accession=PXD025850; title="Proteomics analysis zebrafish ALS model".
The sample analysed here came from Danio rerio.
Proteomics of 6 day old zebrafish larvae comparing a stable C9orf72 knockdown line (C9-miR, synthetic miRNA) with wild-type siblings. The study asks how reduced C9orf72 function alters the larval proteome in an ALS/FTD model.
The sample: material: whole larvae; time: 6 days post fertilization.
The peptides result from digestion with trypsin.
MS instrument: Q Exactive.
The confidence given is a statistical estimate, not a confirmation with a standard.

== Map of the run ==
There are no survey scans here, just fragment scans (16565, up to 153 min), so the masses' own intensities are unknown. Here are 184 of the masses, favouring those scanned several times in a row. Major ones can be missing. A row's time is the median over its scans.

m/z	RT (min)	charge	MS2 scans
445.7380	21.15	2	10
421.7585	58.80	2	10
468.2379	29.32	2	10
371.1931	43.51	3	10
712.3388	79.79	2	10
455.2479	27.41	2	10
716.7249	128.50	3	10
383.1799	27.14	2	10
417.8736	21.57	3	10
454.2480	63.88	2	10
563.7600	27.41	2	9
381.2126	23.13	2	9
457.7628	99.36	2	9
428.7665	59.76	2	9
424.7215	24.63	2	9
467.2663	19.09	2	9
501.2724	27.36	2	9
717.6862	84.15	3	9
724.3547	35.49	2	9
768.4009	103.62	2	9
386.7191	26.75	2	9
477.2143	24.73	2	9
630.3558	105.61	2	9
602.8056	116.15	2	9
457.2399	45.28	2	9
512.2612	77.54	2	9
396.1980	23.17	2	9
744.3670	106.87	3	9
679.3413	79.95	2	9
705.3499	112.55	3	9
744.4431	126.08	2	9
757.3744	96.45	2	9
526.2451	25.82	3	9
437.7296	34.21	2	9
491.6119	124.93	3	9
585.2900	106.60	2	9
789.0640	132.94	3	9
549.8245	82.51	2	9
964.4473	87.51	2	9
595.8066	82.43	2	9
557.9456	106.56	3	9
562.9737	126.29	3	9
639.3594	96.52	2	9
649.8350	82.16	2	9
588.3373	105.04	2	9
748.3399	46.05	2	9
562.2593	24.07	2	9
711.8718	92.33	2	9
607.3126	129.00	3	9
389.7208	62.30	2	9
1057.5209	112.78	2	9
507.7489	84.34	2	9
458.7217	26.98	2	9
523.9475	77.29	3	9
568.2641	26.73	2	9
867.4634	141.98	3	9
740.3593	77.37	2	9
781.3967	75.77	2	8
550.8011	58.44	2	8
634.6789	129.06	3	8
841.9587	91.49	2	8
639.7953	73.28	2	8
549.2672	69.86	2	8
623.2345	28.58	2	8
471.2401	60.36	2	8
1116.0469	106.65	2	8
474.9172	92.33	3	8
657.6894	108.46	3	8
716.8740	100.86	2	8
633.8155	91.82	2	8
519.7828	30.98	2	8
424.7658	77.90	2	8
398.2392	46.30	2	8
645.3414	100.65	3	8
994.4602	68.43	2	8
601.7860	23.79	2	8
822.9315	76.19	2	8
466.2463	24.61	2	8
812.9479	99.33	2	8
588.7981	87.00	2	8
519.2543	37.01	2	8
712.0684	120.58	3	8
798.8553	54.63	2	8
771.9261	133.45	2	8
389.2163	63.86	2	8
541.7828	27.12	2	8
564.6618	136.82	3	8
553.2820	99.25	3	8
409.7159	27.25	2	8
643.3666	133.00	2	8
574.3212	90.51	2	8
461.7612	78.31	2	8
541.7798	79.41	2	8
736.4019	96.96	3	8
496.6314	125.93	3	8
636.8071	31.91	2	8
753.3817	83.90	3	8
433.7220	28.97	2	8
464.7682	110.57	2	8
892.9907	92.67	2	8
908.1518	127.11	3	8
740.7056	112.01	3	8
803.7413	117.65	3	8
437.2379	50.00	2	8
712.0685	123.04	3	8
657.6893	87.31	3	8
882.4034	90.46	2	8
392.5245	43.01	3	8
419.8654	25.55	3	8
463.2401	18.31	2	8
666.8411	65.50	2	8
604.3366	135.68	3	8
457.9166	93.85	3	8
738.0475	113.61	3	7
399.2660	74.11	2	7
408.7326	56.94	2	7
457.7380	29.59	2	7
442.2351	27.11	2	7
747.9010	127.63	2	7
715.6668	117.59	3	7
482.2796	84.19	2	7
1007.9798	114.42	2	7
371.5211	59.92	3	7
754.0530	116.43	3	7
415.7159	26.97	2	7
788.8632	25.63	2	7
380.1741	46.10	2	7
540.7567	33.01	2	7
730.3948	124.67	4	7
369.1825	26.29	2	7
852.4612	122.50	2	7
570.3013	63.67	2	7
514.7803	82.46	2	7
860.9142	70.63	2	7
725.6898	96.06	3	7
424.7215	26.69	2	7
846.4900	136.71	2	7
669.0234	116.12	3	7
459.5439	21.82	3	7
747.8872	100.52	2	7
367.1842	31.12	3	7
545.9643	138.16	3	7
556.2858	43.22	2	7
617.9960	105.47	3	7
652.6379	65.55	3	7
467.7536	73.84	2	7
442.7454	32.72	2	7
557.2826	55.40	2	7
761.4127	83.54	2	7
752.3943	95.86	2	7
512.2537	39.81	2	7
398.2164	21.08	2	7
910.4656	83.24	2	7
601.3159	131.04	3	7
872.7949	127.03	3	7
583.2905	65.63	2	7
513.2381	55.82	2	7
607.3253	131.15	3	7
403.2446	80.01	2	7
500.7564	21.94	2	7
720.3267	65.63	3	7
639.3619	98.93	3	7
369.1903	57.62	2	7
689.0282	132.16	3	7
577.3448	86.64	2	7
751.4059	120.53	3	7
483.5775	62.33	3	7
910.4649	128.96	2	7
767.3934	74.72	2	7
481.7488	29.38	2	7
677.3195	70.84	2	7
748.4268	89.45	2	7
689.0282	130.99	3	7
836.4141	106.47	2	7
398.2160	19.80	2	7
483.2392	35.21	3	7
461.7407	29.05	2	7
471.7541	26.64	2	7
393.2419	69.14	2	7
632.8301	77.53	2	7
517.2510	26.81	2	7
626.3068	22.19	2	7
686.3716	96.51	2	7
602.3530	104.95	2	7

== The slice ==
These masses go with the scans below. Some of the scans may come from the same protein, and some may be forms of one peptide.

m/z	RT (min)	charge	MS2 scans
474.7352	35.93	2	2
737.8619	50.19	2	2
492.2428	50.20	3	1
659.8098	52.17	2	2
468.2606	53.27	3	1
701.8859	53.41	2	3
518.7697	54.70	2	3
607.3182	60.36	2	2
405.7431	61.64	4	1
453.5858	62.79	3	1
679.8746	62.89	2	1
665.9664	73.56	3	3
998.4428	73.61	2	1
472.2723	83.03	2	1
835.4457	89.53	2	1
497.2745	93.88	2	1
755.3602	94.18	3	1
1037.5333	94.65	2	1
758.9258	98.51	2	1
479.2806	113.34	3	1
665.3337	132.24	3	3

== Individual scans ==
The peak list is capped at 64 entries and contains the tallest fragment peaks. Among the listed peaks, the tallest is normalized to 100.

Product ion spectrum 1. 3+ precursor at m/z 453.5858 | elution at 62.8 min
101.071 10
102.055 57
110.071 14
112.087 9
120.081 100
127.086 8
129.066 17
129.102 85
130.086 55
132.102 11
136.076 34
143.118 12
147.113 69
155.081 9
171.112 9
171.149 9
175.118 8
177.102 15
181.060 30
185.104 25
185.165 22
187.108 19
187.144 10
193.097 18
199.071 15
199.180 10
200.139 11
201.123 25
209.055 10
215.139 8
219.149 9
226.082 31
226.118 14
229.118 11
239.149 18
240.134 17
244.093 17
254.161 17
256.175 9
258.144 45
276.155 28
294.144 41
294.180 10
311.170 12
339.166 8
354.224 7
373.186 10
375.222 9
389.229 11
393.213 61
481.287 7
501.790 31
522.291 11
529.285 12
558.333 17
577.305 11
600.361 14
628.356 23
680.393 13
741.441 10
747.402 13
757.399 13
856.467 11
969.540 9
Interpreted peaks: 147.113 y1 +K, 276.155 y2 +E, 375.222 y3 +V, 522.291 y4 +F, 747.402 y6 +PQ, 501.790 y8(2+) +VR, 558.333 y9(2+) +L, 244.093 b2 +EN, 129.102 y1-H2O, 130.086 y1-NH3, 258.144 y2-H2O, 226.082 b2-H2O, 339.166 b3-H2O, 102.055 a1, 373.186 internal-PQF, 481.287 internal-VRPQ, 529.285 internal-RPQF, 101.071 Imm-Q, 112.087 Imm-R-NH3, 120.081 Imm-F
Top hit: ENLVRPQFVEK (prob. 0.99)

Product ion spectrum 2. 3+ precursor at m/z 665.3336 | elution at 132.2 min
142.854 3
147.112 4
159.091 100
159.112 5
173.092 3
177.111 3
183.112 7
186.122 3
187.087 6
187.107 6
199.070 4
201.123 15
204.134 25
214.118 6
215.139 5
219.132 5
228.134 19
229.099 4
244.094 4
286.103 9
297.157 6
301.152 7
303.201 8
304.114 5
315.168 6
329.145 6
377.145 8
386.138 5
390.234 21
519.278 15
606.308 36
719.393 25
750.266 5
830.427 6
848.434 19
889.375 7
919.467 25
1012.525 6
Interpreted peaks: 147.112 y1 +K, 204.134 y2 +G, 303.201 y3 +V, 390.234 y4 +S, 519.278 y5 +E, 606.308 y6 +S, 719.393 y7 +I, 848.434 y8 +E, 919.467 y9 +A, 228.134 b2 +LN, 315.168 b3 +S, 186.122 y2-H2O, 187.107 y2-NH3, 830.427 y8-H2O, 297.157 b3-H2O, 183.112 internal-IS-H2O, 201.123 internal-IS, 214.118 internal-VN, 286.103 internal-SES-H2O, 301.152 internal-NSV, 304.114 internal-SES, 329.145 internal-VND, 377.145 internal-NDF, 159.091 Imm-W
Top hit: LNSVVNDFWAEISESVGK (prob. 0.99)

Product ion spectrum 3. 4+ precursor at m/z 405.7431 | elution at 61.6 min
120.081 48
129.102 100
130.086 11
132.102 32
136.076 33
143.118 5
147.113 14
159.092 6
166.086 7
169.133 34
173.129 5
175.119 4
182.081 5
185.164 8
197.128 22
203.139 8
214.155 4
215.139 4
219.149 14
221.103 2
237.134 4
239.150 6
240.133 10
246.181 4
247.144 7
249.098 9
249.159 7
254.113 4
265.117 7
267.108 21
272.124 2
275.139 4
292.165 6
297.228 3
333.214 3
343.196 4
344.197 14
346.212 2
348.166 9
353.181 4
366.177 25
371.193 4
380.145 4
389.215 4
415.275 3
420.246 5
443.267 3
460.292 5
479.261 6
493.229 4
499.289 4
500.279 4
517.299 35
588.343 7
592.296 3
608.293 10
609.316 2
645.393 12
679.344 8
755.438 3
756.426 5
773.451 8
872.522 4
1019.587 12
Interpreted peaks: 147.113 y1 +K, 246.181 y2 +V, 333.214 y3 +S, 420.246 y4 +S, 517.299 y5 +P, 645.393 y6 +K, 773.451 y7 +Q, 872.522 y8 +V, 1019.587 y9 +F, 129.102 y1-H2O, 130.086 y1-NH3, 499.289 y5-H2O, 755.438 y7-H2O, 756.426 y7-NH3, 249.159 a2, 254.113 internal-PSS-H2O, 272.124 internal-PSS, 344.197 internal-PVF, 346.212 internal-VFV, 371.193 internal-PSSV, 389.215 internal-YKP, 443.267 internal-PVFV, 120.081 Imm-F, 136.076 Imm-Y
Top hit: LYKPVFVQKPSSVK (prob. 0.99)

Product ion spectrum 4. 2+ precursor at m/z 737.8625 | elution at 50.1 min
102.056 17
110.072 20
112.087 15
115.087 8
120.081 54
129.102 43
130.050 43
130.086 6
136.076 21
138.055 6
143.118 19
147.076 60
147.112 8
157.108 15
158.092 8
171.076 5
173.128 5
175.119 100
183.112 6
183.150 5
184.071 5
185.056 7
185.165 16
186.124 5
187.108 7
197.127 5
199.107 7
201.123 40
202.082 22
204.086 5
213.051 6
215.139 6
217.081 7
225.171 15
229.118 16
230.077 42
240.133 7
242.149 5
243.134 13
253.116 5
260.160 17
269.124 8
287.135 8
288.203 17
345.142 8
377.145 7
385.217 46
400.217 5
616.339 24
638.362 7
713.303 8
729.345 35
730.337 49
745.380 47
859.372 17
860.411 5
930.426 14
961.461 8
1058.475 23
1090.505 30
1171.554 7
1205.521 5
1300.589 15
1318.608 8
Interpreted peaks: 175.119 y1 +R, 616.339 y5, 745.380 y6 +E, 860.411 y7 +D, 961.461 y8 +T, 1090.505 y9 +E, 1205.521 y10 +D, 1318.608 y11 +L, 385.217 b3 +RLD, 730.337 b6 +ETD, 859.372 b7 +E, 930.426 b8 +A, 1058.475 b9 +Q, 1171.554 b10 +L, 1300.589 b11 +E, 157.108 y1-H2O, 158.092 y1-NH3, 287.135 y2-NH3, 400.217 y3-NH3, 713.303 b6-NH3, 729.345 parent-NH3(2+), 201.123 internal-LD-CO, 215.139 internal-LE-CO, 217.081 internal-TD, 229.118 internal-LD, 242.149 internal-QL, 243.134 internal-LE, 102.056 Imm-E, 112.087 Imm-R-NH3
Top hit: RLDETDEAQLER (prob. 0.99)

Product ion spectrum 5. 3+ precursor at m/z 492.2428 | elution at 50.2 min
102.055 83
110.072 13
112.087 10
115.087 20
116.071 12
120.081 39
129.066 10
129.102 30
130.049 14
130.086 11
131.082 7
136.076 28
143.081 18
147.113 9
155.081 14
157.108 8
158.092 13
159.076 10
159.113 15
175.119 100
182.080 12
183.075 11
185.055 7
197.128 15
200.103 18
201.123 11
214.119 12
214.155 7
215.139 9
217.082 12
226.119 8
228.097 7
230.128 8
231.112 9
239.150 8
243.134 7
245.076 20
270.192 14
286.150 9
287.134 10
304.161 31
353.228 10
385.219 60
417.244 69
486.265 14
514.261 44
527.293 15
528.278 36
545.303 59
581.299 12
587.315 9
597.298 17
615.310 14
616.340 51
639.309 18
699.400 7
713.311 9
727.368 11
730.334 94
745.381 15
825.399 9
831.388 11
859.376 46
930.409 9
The same neutral mass as scan 4, in a different charge state and at about the same time. The peaks in common include scan 4's b3, b6, b7, b8, y1, y5 and y6.
Interpreted peaks: 175.119 y1 +R, 304.161 y2 +E, 417.244 y3 +L, 545.303 y4 +Q, 616.340 y5 +A, 745.381 y6 +E, 270.192 b2 +RL, 385.219 b3 +D, 514.261 b4 +E, 615.310 b5 +T, 730.334 b6 +D, 859.376 b7 +E, 930.409 b8 +A, 157.108 y1-H2O, 158.092 y1-NH3, 286.150 y2-H2O, 287.134 y2-NH3, 527.293 y4-H2O, 528.278 y4-NH3, 727.368 y6-H2O, 597.298 b5-H2O, 713.311 b6-NH3, 486.265 a4, 587.315 a5, 831.388 a7, 200.103 internal-AQ, 215.139 internal-LE-CO, 217.082 internal-TD, 243.134 internal-LE, 245.076 internal-DE, 102.055 Imm-E, 112.087 Imm-R-NH3
Top hit: RLDETDEAQLER (prob. 0.99)

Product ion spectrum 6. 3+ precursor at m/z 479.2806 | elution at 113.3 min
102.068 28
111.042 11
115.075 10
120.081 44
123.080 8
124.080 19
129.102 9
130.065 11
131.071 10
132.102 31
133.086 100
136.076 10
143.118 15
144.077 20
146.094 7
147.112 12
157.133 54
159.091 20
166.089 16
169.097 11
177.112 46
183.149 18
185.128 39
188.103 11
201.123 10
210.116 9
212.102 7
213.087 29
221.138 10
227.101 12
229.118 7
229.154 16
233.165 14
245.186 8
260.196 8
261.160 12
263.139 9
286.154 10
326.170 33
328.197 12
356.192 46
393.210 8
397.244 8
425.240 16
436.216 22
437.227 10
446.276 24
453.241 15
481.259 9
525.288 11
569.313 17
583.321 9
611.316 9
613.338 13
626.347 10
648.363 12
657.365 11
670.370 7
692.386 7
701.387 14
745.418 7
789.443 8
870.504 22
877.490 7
Interpreted peaks: 147.112 y1 +K, 260.196 y2 +L, 446.276 y3 +W, 870.504 y7, 185.128 b2 +AI, 356.192 b4 +GN, 453.241 b5 +P, 129.102 y1-H2O, 436.216 b5-NH3, 157.133 a2, 328.197 a4, 326.170 internal-LPD, 425.240 internal-PDIV, 611.316 internal-PDIVW, 159.091 Imm-W
Top hit: AIGNPLPDIVWLK (prob. 0.99)

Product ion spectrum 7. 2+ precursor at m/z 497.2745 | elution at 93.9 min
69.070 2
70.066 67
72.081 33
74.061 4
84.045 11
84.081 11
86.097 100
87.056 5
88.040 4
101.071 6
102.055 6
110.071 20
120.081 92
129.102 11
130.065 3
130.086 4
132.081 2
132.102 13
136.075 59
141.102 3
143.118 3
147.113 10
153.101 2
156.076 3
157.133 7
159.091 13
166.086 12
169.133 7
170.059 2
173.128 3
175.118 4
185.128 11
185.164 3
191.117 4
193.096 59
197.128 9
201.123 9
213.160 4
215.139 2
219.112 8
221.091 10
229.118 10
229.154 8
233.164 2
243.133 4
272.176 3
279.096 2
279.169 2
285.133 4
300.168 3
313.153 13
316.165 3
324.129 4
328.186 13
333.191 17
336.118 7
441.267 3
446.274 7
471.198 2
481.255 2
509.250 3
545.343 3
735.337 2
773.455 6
Interpreted peaks: 147.113 y1 +K, 333.191 y2 +W, 446.274 y3 +L, 545.343 y4 +V, 773.455 y6 +DL, 221.091 b2 +GY, 336.118 b3 +D, 129.102 y1-H2O, 130.086 y1-NH3, 316.165 y2-NH3, 193.096 a2, 185.164 internal-LV-CO, 201.123 internal-DL-CO, 213.160 internal-LV, 229.118 internal-DL, 272.176 internal-LW-CO, 279.096 internal-YD, 300.168 internal-LW, 328.186 internal-DLV, 441.267 internal-DLVL, 72.081 Imm-V, 84.081 Imm-K-NH3, 86.097 Imm-L/I, 88.040 Imm-D, 136.075 Imm-Y, 159.091 Imm-W
Top hit: GYDLVLWK (prob. 0.99)

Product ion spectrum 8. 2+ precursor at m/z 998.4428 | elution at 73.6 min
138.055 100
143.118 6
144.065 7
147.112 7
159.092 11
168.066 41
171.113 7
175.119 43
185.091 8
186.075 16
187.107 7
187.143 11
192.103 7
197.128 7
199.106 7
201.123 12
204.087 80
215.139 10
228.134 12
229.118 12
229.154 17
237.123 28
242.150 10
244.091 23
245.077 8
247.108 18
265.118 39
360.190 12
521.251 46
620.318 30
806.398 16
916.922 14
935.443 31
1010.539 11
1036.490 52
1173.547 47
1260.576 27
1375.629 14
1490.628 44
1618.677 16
Interpreted peaks: 175.119 y1 +R, 521.251 y4 +SC[+57.0215]V, 620.318 y5 +V, 806.398 y6 +W, 935.443 y7 +E, 1036.490 y8 +T, 1173.547 y9 +H, 1260.576 y10 +S, 1490.628 y12 +DD, 1618.677 y13 +Q, 916.922 y15(2+) +TI, 265.118 b2 +YT, 247.108 b2-H2O, 360.190 b3-H2O, 237.123 a2, 187.107 internal-VS, 187.143 internal-TI-CO, 197.128 internal-TI-H2O, 215.139 internal-TI, 242.150 internal-IQ, 244.091 internal-QD, 159.092 Imm-W
Top hit: YTIQDDSHTEWVSC[+57.0215]VR (prob. 0.99)

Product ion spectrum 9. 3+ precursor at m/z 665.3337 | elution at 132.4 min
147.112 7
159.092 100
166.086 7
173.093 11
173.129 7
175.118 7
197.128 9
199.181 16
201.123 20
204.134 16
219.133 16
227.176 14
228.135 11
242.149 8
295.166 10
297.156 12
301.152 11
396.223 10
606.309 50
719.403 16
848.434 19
Same precursor as scan 2 and at about the same time. The peaks in common include that scan's b2, y1, y2, y6 and y8.
Interpreted peaks: 147.112 y1 +K, 204.134 y2 +G, 606.309 y6, 848.434 y8 +EI, 228.135 b2 +LN, 297.156 b3-H2O, 396.223 b4-H2O, 173.129 internal-IS-CO, 201.123 internal-IS, 301.152 internal-NSV, 159.092 Imm-W
Top hit: LNSVVNDFWAEISESVGK (prob. 0.90)

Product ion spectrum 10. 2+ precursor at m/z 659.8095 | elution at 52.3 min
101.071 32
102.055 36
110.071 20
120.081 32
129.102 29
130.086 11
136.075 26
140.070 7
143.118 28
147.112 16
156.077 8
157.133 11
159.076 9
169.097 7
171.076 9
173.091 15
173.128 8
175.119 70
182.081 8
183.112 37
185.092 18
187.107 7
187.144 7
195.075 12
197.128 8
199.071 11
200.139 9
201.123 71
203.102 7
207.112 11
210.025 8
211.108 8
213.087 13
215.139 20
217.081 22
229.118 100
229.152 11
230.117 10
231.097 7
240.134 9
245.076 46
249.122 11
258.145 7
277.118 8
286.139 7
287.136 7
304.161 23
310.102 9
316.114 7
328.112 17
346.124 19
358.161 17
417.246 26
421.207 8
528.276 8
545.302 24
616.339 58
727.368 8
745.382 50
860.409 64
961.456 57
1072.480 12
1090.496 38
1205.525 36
Against scan 5, the neutral mass is about 156.10 Da lighter. Recurring here: scan 5's y1, y2, y3, y4, y5 and y6. Moved by the same mass: that scan's b3 to 229.118 (b2 here), b4 to 358.161 (b3 here).
Interpreted peaks: 175.119 y1 +R, 304.161 y2 +E, 417.246 y3 +L, 545.302 y4 +Q, 616.339 y5 +A, 745.382 y6 +E, 860.409 y7 +D, 961.456 y8 +T, 1090.496 y9 +E, 1205.525 y10 +D, 229.118 b2 +LD, 358.161 b3 +E, 287.136 y2-NH3, 528.276 y4-NH3, 727.368 y6-H2O, 1072.480 y9-H2O, 211.108 b2-H2O, 201.123 a2, 199.071 internal-TD-H2O, 203.102 internal-ET-CO, 213.087 internal-ET-H2O, 217.081 internal-TD, 231.097 internal-ET, 245.076 internal-DE, 316.114 internal-DEA, 328.112 internal-DET-H2O, 346.124 internal-DET, 101.071 Imm-Q, 102.055 Imm-E
Top hit: LDETDEAQLER (prob. 0.99)

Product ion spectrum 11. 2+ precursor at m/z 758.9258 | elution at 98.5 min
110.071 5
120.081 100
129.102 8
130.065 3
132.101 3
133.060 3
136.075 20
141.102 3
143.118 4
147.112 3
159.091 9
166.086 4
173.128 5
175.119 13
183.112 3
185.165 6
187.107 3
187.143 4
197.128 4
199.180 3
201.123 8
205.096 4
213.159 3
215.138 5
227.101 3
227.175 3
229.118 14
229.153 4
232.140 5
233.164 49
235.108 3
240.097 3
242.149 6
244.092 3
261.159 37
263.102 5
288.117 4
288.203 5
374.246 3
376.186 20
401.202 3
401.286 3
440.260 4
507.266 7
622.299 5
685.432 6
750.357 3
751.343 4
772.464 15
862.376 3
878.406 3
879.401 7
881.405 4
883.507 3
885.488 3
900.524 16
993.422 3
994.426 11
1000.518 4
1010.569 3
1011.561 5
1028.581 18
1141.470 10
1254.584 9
Interpreted peaks: 175.119 y1 +R, 288.203 y2 +I, 401.286 y3 +I, 685.432 y6 +GNL, 772.464 y7 +S, 900.524 y8 +Q, 1028.581 y9 +Q, 229.118 b2 +LD, 376.186 b3 +F, 1010.569 y9-H2O, 1011.561 y9-NH3, 201.123 a2, 199.180 internal-LI-CO, 227.175 internal-LI, 233.164 internal-FI-CO, 235.108 internal-DF-CO, 242.149 internal-IQ, 261.159 internal-FI, 263.102 internal-DF, 120.081 Imm-F
Top hit: LDFIQQSGNLIIR (prob. 0.99)

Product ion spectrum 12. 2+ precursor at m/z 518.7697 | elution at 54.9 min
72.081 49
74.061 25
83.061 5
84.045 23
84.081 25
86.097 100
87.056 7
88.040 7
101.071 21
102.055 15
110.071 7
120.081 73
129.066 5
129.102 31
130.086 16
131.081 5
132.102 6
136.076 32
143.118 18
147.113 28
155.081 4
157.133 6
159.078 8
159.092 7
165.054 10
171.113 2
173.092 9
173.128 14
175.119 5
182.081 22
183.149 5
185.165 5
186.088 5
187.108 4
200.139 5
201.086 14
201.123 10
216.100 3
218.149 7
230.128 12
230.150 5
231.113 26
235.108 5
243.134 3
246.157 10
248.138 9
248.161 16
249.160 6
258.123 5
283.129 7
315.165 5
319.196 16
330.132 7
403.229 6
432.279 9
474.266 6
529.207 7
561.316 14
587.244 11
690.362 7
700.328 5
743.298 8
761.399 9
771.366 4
Interpreted peaks: 147.113 y1 +K, 248.161 y2 +T, 319.196 y3 +A, 432.279 y4 +I, 561.316 y5 +E, 690.362 y6 +E, 761.399 y7 +A, 129.102 y1-H2O, 130.086 y1-NH3, 230.150 y2-H2O, 258.123 b2-H2O, 587.244 b5-H2O, 700.328 b6-H2O, 771.366 b7-H2O, 101.071 a1, 248.138 a2, 155.081 internal-AT-H2O, 173.092 internal-AT, 201.086 internal-AE, 243.134 internal-EI, 74.061 Imm-T, 84.045 Imm-E-H2O, 84.081 Imm-K-NH3, 86.097 Imm-L/I, 102.055 Imm-E, 120.081 Imm-F
Top hit: QFAEEIATK (prob. 0.99)

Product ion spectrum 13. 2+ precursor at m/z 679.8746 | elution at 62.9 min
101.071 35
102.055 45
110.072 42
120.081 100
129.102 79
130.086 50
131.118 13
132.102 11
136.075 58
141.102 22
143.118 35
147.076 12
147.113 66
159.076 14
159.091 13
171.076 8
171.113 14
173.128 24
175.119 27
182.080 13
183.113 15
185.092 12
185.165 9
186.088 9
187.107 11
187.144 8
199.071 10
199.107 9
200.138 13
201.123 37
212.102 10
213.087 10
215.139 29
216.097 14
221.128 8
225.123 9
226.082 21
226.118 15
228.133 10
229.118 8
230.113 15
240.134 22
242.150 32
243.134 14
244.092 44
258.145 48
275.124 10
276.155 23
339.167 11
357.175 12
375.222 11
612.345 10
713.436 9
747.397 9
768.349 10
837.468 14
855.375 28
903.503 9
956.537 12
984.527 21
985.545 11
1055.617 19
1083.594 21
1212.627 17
The same neutral mass as scan 1, in a different charge state and at about the same time. The peaks in common include that scan's b2, y1, y2, y3 and y6.
Interpreted peaks: 147.113 y1 +K, 276.155 y2 +E, 375.222 y3 +V, 747.397 y6 +PQF, 903.503 y7 +R, 244.092 b2 +EN, 357.175 b3 +L, 612.345 b5 +VR, 984.527 b8 +PQF, 1083.594 b9 +V, 1212.627 b10 +E, 129.102 y1-H2O, 130.086 y1-NH3, 258.145 y2-H2O, 985.545 y8-NH3, 226.082 b2-H2O, 339.167 b3-H2O, 102.055 a1, 216.097 a2, 200.138 internal-NL-CO, 201.123 internal-VE-CO, 226.118 internal-PQ, 228.133 internal-NL, 229.118 internal-VE, 101.071 Imm-Q, 120.081 Imm-F
Top hit: ENLVRPQFVEK (prob. 0.99)

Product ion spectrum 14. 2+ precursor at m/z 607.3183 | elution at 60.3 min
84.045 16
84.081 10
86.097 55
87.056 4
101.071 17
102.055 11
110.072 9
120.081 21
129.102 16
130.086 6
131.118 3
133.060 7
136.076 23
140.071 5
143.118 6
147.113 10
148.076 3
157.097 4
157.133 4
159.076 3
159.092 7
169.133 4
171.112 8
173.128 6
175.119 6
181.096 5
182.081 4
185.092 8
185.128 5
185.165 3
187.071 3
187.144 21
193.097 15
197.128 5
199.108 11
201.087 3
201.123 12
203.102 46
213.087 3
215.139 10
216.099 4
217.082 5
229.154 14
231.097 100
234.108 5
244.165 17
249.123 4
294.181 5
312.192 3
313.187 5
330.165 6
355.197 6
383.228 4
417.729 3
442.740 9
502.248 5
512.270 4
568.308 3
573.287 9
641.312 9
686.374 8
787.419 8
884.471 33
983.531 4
Interpreted peaks: 147.113 y1 +K, 244.165 y2 +P, 502.248 y4 +EE, 573.287 y5 +A, 686.374 y6 +I, 787.419 y7 +T, 884.471 y8 +P, 442.740 y8(2+), 983.531 y9 +V, 231.097 b2 +TE, 330.165 b3 +V, 129.102 y1-H2O, 130.086 y1-NH3, 355.197 y3-H2O, 213.087 b2-H2O, 203.102 a2, 157.133 internal-IA-CO, 169.133 internal-VP-CO, 171.112 internal-PT-CO, 181.096 internal-PT-H2O, 185.128 internal-IA, 187.144 internal-TI-CO, 197.128 internal-VP, 199.108 internal-PT, 201.087 internal-AE, 215.139 internal-TI, 294.181 internal-PTI-H2O, 312.192 internal-PTI, 383.228 internal-PTIA, 512.270 internal-PTIAE, 641.312 internal-PTIAEE, 84.045 Imm-E-H2O, 84.081 Imm-K-NH3, 86.097 Imm-L/I, 102.055 Imm-E
Top hit: TEVPTIAEEPK (prob. 0.99)

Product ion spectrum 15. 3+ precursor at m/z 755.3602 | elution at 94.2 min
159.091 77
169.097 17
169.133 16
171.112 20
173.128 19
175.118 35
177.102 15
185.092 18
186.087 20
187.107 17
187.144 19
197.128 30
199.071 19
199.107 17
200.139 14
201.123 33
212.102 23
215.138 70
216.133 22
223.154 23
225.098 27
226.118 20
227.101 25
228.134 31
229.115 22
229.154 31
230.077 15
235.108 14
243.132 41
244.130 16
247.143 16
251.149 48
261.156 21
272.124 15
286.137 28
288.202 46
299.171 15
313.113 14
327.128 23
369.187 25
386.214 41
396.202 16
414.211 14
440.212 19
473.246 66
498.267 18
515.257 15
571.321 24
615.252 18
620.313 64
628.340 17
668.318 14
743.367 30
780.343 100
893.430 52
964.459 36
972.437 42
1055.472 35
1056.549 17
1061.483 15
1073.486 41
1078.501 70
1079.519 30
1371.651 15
Interpreted peaks: 175.118 y1 +R, 386.214 y3 +PN, 473.246 y4 +S, 620.313 y5 +F, 780.343 y6 +C[+57.0215], 893.430 y7 +L, 964.459 y8 +A, 1078.501 y9 +N, 251.149 b2 +HL, 414.211 b3 +Y, 515.257 b4 +T, 628.340 b5 +L, 743.367 b6 +D, 972.437 b9 +GGD, 1073.486 b10 +T, 1371.651 b13 +INA, 369.187 y3-NH3, 1061.483 y9-NH3, 396.202 b3-H2O, 1055.472 b10-H2O, 223.154 a2, 185.092 internal-SP, 186.087 internal-NA, 187.144 internal-TL-CO, 197.128 internal-TL-H2O, 200.139 internal-IN-CO, 201.123 internal-LD-CO, 212.102 internal-PN, 215.138 internal-TL, 228.134 internal-IN, 229.115 internal-LD, 230.077 internal-DGG, 235.108 internal-FS, 286.137 internal-LDG, 299.171 internal-INA
Top hit: HLYTLDGGDTINALC[+57.0215]FSPNR (prob. 0.99)

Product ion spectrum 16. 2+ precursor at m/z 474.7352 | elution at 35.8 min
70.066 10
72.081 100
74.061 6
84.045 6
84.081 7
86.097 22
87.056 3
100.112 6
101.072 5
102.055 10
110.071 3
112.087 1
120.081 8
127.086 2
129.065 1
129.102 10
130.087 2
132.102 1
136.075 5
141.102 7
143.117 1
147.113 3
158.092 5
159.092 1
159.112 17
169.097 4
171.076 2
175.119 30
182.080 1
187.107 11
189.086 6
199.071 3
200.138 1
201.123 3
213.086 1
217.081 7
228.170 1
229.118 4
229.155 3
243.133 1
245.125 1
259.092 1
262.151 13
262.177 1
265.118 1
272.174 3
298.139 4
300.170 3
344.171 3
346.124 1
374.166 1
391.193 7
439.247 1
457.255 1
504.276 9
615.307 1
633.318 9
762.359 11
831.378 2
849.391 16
Interpreted peaks: 175.119 y1 +R, 262.151 y2 +S, 391.193 y3 +E, 504.276 y4 +I, 633.318 y5 +E, 762.359 y6 +E, 849.391 y7 +S, 187.107 b2 +VS, 158.092 y1-NH3, 245.125 y2-NH3, 374.166 y3-NH3, 615.307 y5-H2O, 831.378 y7-H2O, 169.097 b2-H2O, 298.139 b3-H2O, 159.112 a2, 189.086 internal-SE-CO, 199.071 internal-SE-H2O, 217.081 internal-SE, 243.133 internal-EI, 259.092 internal-EE, 346.124 internal-SEE, 72.081 Imm-V, 84.045 Imm-E-H2O, 86.097 Imm-L/I, 102.055 Imm-E, 112.087 Imm-R-NH3
Top hit: VSEEIESR (prob. 0.99)

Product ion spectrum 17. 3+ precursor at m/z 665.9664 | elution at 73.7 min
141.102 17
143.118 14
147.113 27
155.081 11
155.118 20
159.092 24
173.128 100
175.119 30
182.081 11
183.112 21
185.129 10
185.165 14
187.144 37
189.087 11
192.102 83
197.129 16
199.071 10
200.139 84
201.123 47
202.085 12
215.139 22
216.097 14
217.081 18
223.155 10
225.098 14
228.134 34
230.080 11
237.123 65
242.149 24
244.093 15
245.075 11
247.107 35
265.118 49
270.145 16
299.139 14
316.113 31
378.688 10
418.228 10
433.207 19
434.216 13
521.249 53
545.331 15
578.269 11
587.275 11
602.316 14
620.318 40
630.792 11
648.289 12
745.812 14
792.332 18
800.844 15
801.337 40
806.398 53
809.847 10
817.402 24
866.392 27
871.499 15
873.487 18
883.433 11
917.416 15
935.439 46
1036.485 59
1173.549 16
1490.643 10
The same neutral mass as scan 8, at another charge and at about the same time. The peaks in common include that scan's y1, y4, y5, y6, y7, y8, y9 and y12.
Interpreted peaks: 175.119 y1 +R, 434.216 y3 +C[+57.0215]V, 521.249 y4 +S, 620.318 y5 +V, 806.398 y6 +W, 935.439 y7 +E, 1036.485 y8 +T, 1173.549 y9 +H, 587.275 y9(2+), 630.792 y10(2+) +S, 1490.643 y12 +DD, 745.812 y12(2+), 809.847 y13(2+) +Q, 866.392 y14(2+) +I, 265.118 b2 +YT, 578.269 y9-H2O(2+), 800.844 y13-H2O(2+), 801.337 y13-NH3(2+), 247.107 b2-H2O, 237.123 a2, 187.144 internal-TI-CO, 197.129 internal-TI-H2O, 215.139 internal-TI, 216.097 internal-QD-CO, 225.098 internal-SH, 242.149 internal-IQ, 244.093 internal-QD, 159.092 Imm-W
Top hit: YTIQDDSHTEWVSC[+57.0215]VR (prob. 0.99)

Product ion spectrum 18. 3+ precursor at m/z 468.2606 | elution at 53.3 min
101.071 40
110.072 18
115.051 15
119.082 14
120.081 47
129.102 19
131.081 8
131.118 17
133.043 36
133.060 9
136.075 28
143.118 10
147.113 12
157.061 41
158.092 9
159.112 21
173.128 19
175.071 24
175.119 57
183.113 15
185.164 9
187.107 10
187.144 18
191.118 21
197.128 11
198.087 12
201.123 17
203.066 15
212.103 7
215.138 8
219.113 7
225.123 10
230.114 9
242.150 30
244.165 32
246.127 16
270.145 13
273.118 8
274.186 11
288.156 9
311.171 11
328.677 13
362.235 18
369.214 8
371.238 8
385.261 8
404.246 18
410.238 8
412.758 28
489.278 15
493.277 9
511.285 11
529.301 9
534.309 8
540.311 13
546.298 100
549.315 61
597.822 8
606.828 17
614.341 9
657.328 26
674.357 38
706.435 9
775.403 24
Interpreted peaks: 175.119 y1 +R, 274.186 y2 +V, 489.278 y4 +SQ, 546.298 y5 +G, 674.357 y6 +Q, 775.403 y7 +T, 242.150 b2 +LQ, 529.301 b5 +SVT, 158.092 y1-NH3, 657.328 y6-NH3, 328.677 y6-H2O(2+), 225.123 b2-NH3, 311.171 b3-H2O, 410.238 b4-H2O, 511.285 b5-H2O, 270.145 internal-SVT-H2O, 273.118 internal-QGS, 288.156 internal-SVT, 101.071 Imm-Q
Top hit: LQSVTVTQGSQVR (prob. 0.99)

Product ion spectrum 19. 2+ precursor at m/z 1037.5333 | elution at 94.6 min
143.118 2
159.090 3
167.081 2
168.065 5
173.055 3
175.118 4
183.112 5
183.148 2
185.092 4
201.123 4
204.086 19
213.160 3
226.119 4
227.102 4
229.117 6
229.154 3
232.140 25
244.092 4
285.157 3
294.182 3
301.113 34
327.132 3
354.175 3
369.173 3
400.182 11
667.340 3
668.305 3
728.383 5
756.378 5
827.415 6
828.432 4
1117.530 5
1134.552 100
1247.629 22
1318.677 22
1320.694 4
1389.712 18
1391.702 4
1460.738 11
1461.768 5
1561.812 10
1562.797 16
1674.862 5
Interpreted peaks: 175.118 y1 +R, 232.140 y2 +G, 668.305 y6, 1134.552 y11, 1247.629 y12 +L, 1318.677 y13 +A, 1389.712 y14 +A, 1460.738 y15 +A, 1561.812 y16 +T, 1674.862 y17 +L, 173.055 b2 +DG, 301.113 b3 +Q, 400.182 b4 +V, 756.378 b8, 827.415 b9 +A, 1117.530 y11-NH3, 667.340 b7-H2O, 183.112 internal-IS-H2O, 201.123 internal-IS, 213.160 internal-VL, 226.119 internal-PGA, 285.157 internal-GQV, 354.175 internal-PGAQ
Top hit: DGQVLTAAALPGAQISFSDGR (prob. 0.99)

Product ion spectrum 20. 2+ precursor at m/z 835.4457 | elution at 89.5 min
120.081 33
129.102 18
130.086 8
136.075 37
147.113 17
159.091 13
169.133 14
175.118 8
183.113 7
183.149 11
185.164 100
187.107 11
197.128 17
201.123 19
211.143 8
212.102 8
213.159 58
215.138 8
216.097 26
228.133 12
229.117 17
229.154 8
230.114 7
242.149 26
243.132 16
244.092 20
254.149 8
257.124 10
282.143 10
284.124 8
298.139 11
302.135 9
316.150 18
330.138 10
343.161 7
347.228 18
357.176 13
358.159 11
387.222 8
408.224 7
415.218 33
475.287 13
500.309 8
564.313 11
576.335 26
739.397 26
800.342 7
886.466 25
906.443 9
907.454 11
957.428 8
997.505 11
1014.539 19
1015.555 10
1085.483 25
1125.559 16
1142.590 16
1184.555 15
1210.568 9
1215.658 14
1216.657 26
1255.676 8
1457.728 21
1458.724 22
Interpreted peaks: 147.113 y1 +K, 347.228 y3 +TV, 475.287 y4 +Q, 576.335 y5 +T, 739.397 y6 +Y, 886.466 y7 +F, 1142.590 y9 +QQ, 1255.676 y10 +I, 1457.728 y12 +SD, 213.159 b2 +IV, 415.218 b4 +SD, 129.102 y1-H2O, 130.086 y1-NH3, 229.154 y2-NH3, 997.505 y8-NH3, 1125.559 y9-NH3, 185.164 a2, 387.222 a4, 183.113 internal-TV-H2O, 187.107 internal-VS, 201.123 internal-TV, 212.102 internal-TQ-H2O, 229.117 internal-DI, 230.114 internal-TQ, 242.149 internal-IQ, 257.124 internal-QQ, 284.124 internal-VSD-H2O, 298.139 internal-SDI-H2O, 302.135 internal-VSD, 316.150 internal-SDI, 357.176 internal-DIQ, 120.081 Imm-F, 136.075 Imm-Y, 1458.724 y12 13C
Top hit: IVSDIQQFYTQTVK (prob. 0.99)

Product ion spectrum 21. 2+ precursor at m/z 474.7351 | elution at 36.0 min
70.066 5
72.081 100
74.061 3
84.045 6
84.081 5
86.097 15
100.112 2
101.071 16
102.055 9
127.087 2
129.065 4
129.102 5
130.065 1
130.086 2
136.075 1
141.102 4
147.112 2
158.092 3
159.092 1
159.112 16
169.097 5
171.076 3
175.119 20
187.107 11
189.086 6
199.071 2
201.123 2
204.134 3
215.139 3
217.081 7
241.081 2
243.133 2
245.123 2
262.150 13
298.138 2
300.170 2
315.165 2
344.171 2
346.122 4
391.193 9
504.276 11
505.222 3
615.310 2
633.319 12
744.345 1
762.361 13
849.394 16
Same precursor as scan 16 and at about the same time. The peaks in common include that scan's b2, y1, y2, y3, y4, y5, y6 and y7.
Interpreted peaks: 175.119 y1 +R, 262.150 y2 +S, 391.193 y3 +E, 504.276 y4 +I, 633.319 y5 +E, 762.361 y6 +E, 849.394 y7 +S, 187.107 b2 +VS, 158.092 y1-NH3, 245.123 y2-NH3, 615.310 y5-H2O, 744.345 y6-H2O, 169.097 b2-H2O, 298.138 b3-H2O, 159.112 a2, 189.086 internal-SE-CO, 199.071 internal-SE-H2O, 215.139 internal-EI-CO, 217.081 internal-SE, 243.133 internal-EI, 346.122 internal-SEE, 72.081 Imm-V, 84.045 Imm-E-H2O, 86.097 Imm-L/I, 102.055 Imm-E
Top hit: VSEEIESR (prob. 0.99)

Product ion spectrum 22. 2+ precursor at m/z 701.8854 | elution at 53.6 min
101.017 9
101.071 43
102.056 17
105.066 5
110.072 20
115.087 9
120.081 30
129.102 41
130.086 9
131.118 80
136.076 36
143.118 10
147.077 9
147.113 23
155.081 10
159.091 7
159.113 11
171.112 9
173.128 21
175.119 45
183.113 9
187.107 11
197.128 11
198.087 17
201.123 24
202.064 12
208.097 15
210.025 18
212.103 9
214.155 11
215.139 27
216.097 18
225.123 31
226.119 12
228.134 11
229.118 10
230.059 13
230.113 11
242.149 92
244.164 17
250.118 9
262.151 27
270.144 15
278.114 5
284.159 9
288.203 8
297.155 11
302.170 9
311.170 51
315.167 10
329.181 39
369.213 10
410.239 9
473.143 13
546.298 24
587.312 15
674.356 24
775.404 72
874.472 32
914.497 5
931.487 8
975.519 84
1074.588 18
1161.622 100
The same neutral mass as scan 18, in a different charge state and at about the same time. Recurring here: that scan's b2, y1, y5, y6 and y7.
Interpreted peaks: 175.119 y1 +R, 546.298 y5, 674.356 y6 +Q, 775.404 y7 +T, 874.472 y8 +V, 975.519 y9 +T, 1074.588 y10 +V, 1161.622 y11 +S, 242.149 b2 +LQ, 329.181 b3 +S, 914.497 b9, 225.123 b2-NH3, 311.170 b3-H2O, 410.239 b4-H2O, 214.155 a2, 159.113 internal-SV-CO, 173.128 internal-VT-CO, 183.113 internal-VT-H2O, 187.107 internal-SV, 198.087 internal-QS-H2O, 201.123 internal-VT, 212.103 internal-TQ-H2O, 216.097 internal-QS, 228.134 internal-QV, 230.113 internal-TQ, 284.159 internal-TVT-H2O, 297.155 internal-QSV-H2O, 302.170 internal-TVT, 315.167 internal-QSV, 101.071 Imm-Q
Top hit: LQSVTVTQGSQVR (prob. 0.99)

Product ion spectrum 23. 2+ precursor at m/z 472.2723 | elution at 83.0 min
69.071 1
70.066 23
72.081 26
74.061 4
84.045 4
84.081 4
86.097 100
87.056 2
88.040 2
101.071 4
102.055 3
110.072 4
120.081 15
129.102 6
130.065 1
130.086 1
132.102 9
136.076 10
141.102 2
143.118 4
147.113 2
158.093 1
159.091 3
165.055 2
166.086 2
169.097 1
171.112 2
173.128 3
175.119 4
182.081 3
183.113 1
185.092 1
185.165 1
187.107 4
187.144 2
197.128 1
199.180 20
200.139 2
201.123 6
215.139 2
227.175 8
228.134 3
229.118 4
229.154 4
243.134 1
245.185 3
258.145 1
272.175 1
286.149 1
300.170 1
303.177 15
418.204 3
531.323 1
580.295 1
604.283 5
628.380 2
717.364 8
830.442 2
Interpreted peaks: 175.119 y1 +R, 303.177 y2 +Q, 418.204 y3 +D, 604.283 y4 +W, 717.364 y5 +L, 227.175 b2 +LL, 158.093 y1-NH3, 286.149 y2-NH3, 199.180 a2, 272.175 internal-LW-CO, 300.170 internal-LW, 84.045 Imm-Q-NH3, 86.097 Imm-L/I, 88.040 Imm-D, 101.071 Imm-Q, 159.091 Imm-W
Top hit: LLLWDQR (prob. 0.99)

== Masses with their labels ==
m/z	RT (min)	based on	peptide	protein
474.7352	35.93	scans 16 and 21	VSEEIESR	ttn.1
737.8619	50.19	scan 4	RLDETDEAQLER	ttn.1
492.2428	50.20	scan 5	RLDETDEAQLER	ttn.1
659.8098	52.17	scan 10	LDETDEAQLER	ttn.1
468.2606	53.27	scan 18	LQSVTVTQGSQVR	ttn.1
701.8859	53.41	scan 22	LQSVTVTQGSQVR	ttn.1
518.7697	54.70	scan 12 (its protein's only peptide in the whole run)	QFAEEIATK	cel.1 (rests on one peptide)
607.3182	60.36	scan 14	TEVPTIAEEPK	ttn.1
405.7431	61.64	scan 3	LYKPVFVQKPSSVK	ttn.1
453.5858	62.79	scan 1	ENLVRPQFVEK	ttn.1
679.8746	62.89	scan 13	ENLVRPQFVEK	ttn.1
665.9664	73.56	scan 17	YTIQDDSHTEWVSC[+57.0215]VR	gnb2l1
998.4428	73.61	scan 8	YTIQDDSHTEWVSC[+57.0215]VR	gnb2l1
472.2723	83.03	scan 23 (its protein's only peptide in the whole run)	LLLWDQR	wdr77 (rests on one peptide)
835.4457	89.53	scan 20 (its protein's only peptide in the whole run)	IVSDIQQFYTQTVK	cd9b (rests on one peptide)
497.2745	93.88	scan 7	GYDLVLWK	si:ch211-213a13.1
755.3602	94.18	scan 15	HLYTLDGGDTINALC[+57.0215]FSPNR	gnb2l1
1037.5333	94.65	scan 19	DGQVLTAAALPGAQISFSDGR	ttn.1
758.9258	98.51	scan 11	LDFIQQSGNLIIR	si:ch211-213a13.1
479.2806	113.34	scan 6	AIGNPLPDIVWLK	ttn.1
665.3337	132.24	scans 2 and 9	LNSVVNDFWAEISESVGK	psmd1

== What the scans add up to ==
- Scans 1, 3, 4, 5, 6, 10, 13, 14, 16, 18, 19, 21 and 22: 9 peptides of Titin isoform X4 (ttn.1, A0AC58GHI6). These scans cover residues 42-62, 110-122, 484-491, 645-655, 867-892, 976-986 and 1004-1016 of its 27519 residues.
- Scans 7 and 11: 2 peptides of Carcinoembryonic antigen-related cell adhesion molecule 1 (si:ch211-213a13.1, A0A140LG91). These scans cover residues 227-234 and 264-276 of its 329 residues.
- Scans 8, 15 and 17: 2 peptides of Small ribosomal subunit protein RACK1 (gnb2l1, O42248). These scans cover residues 140-155 and 226-245 of its 317 residues.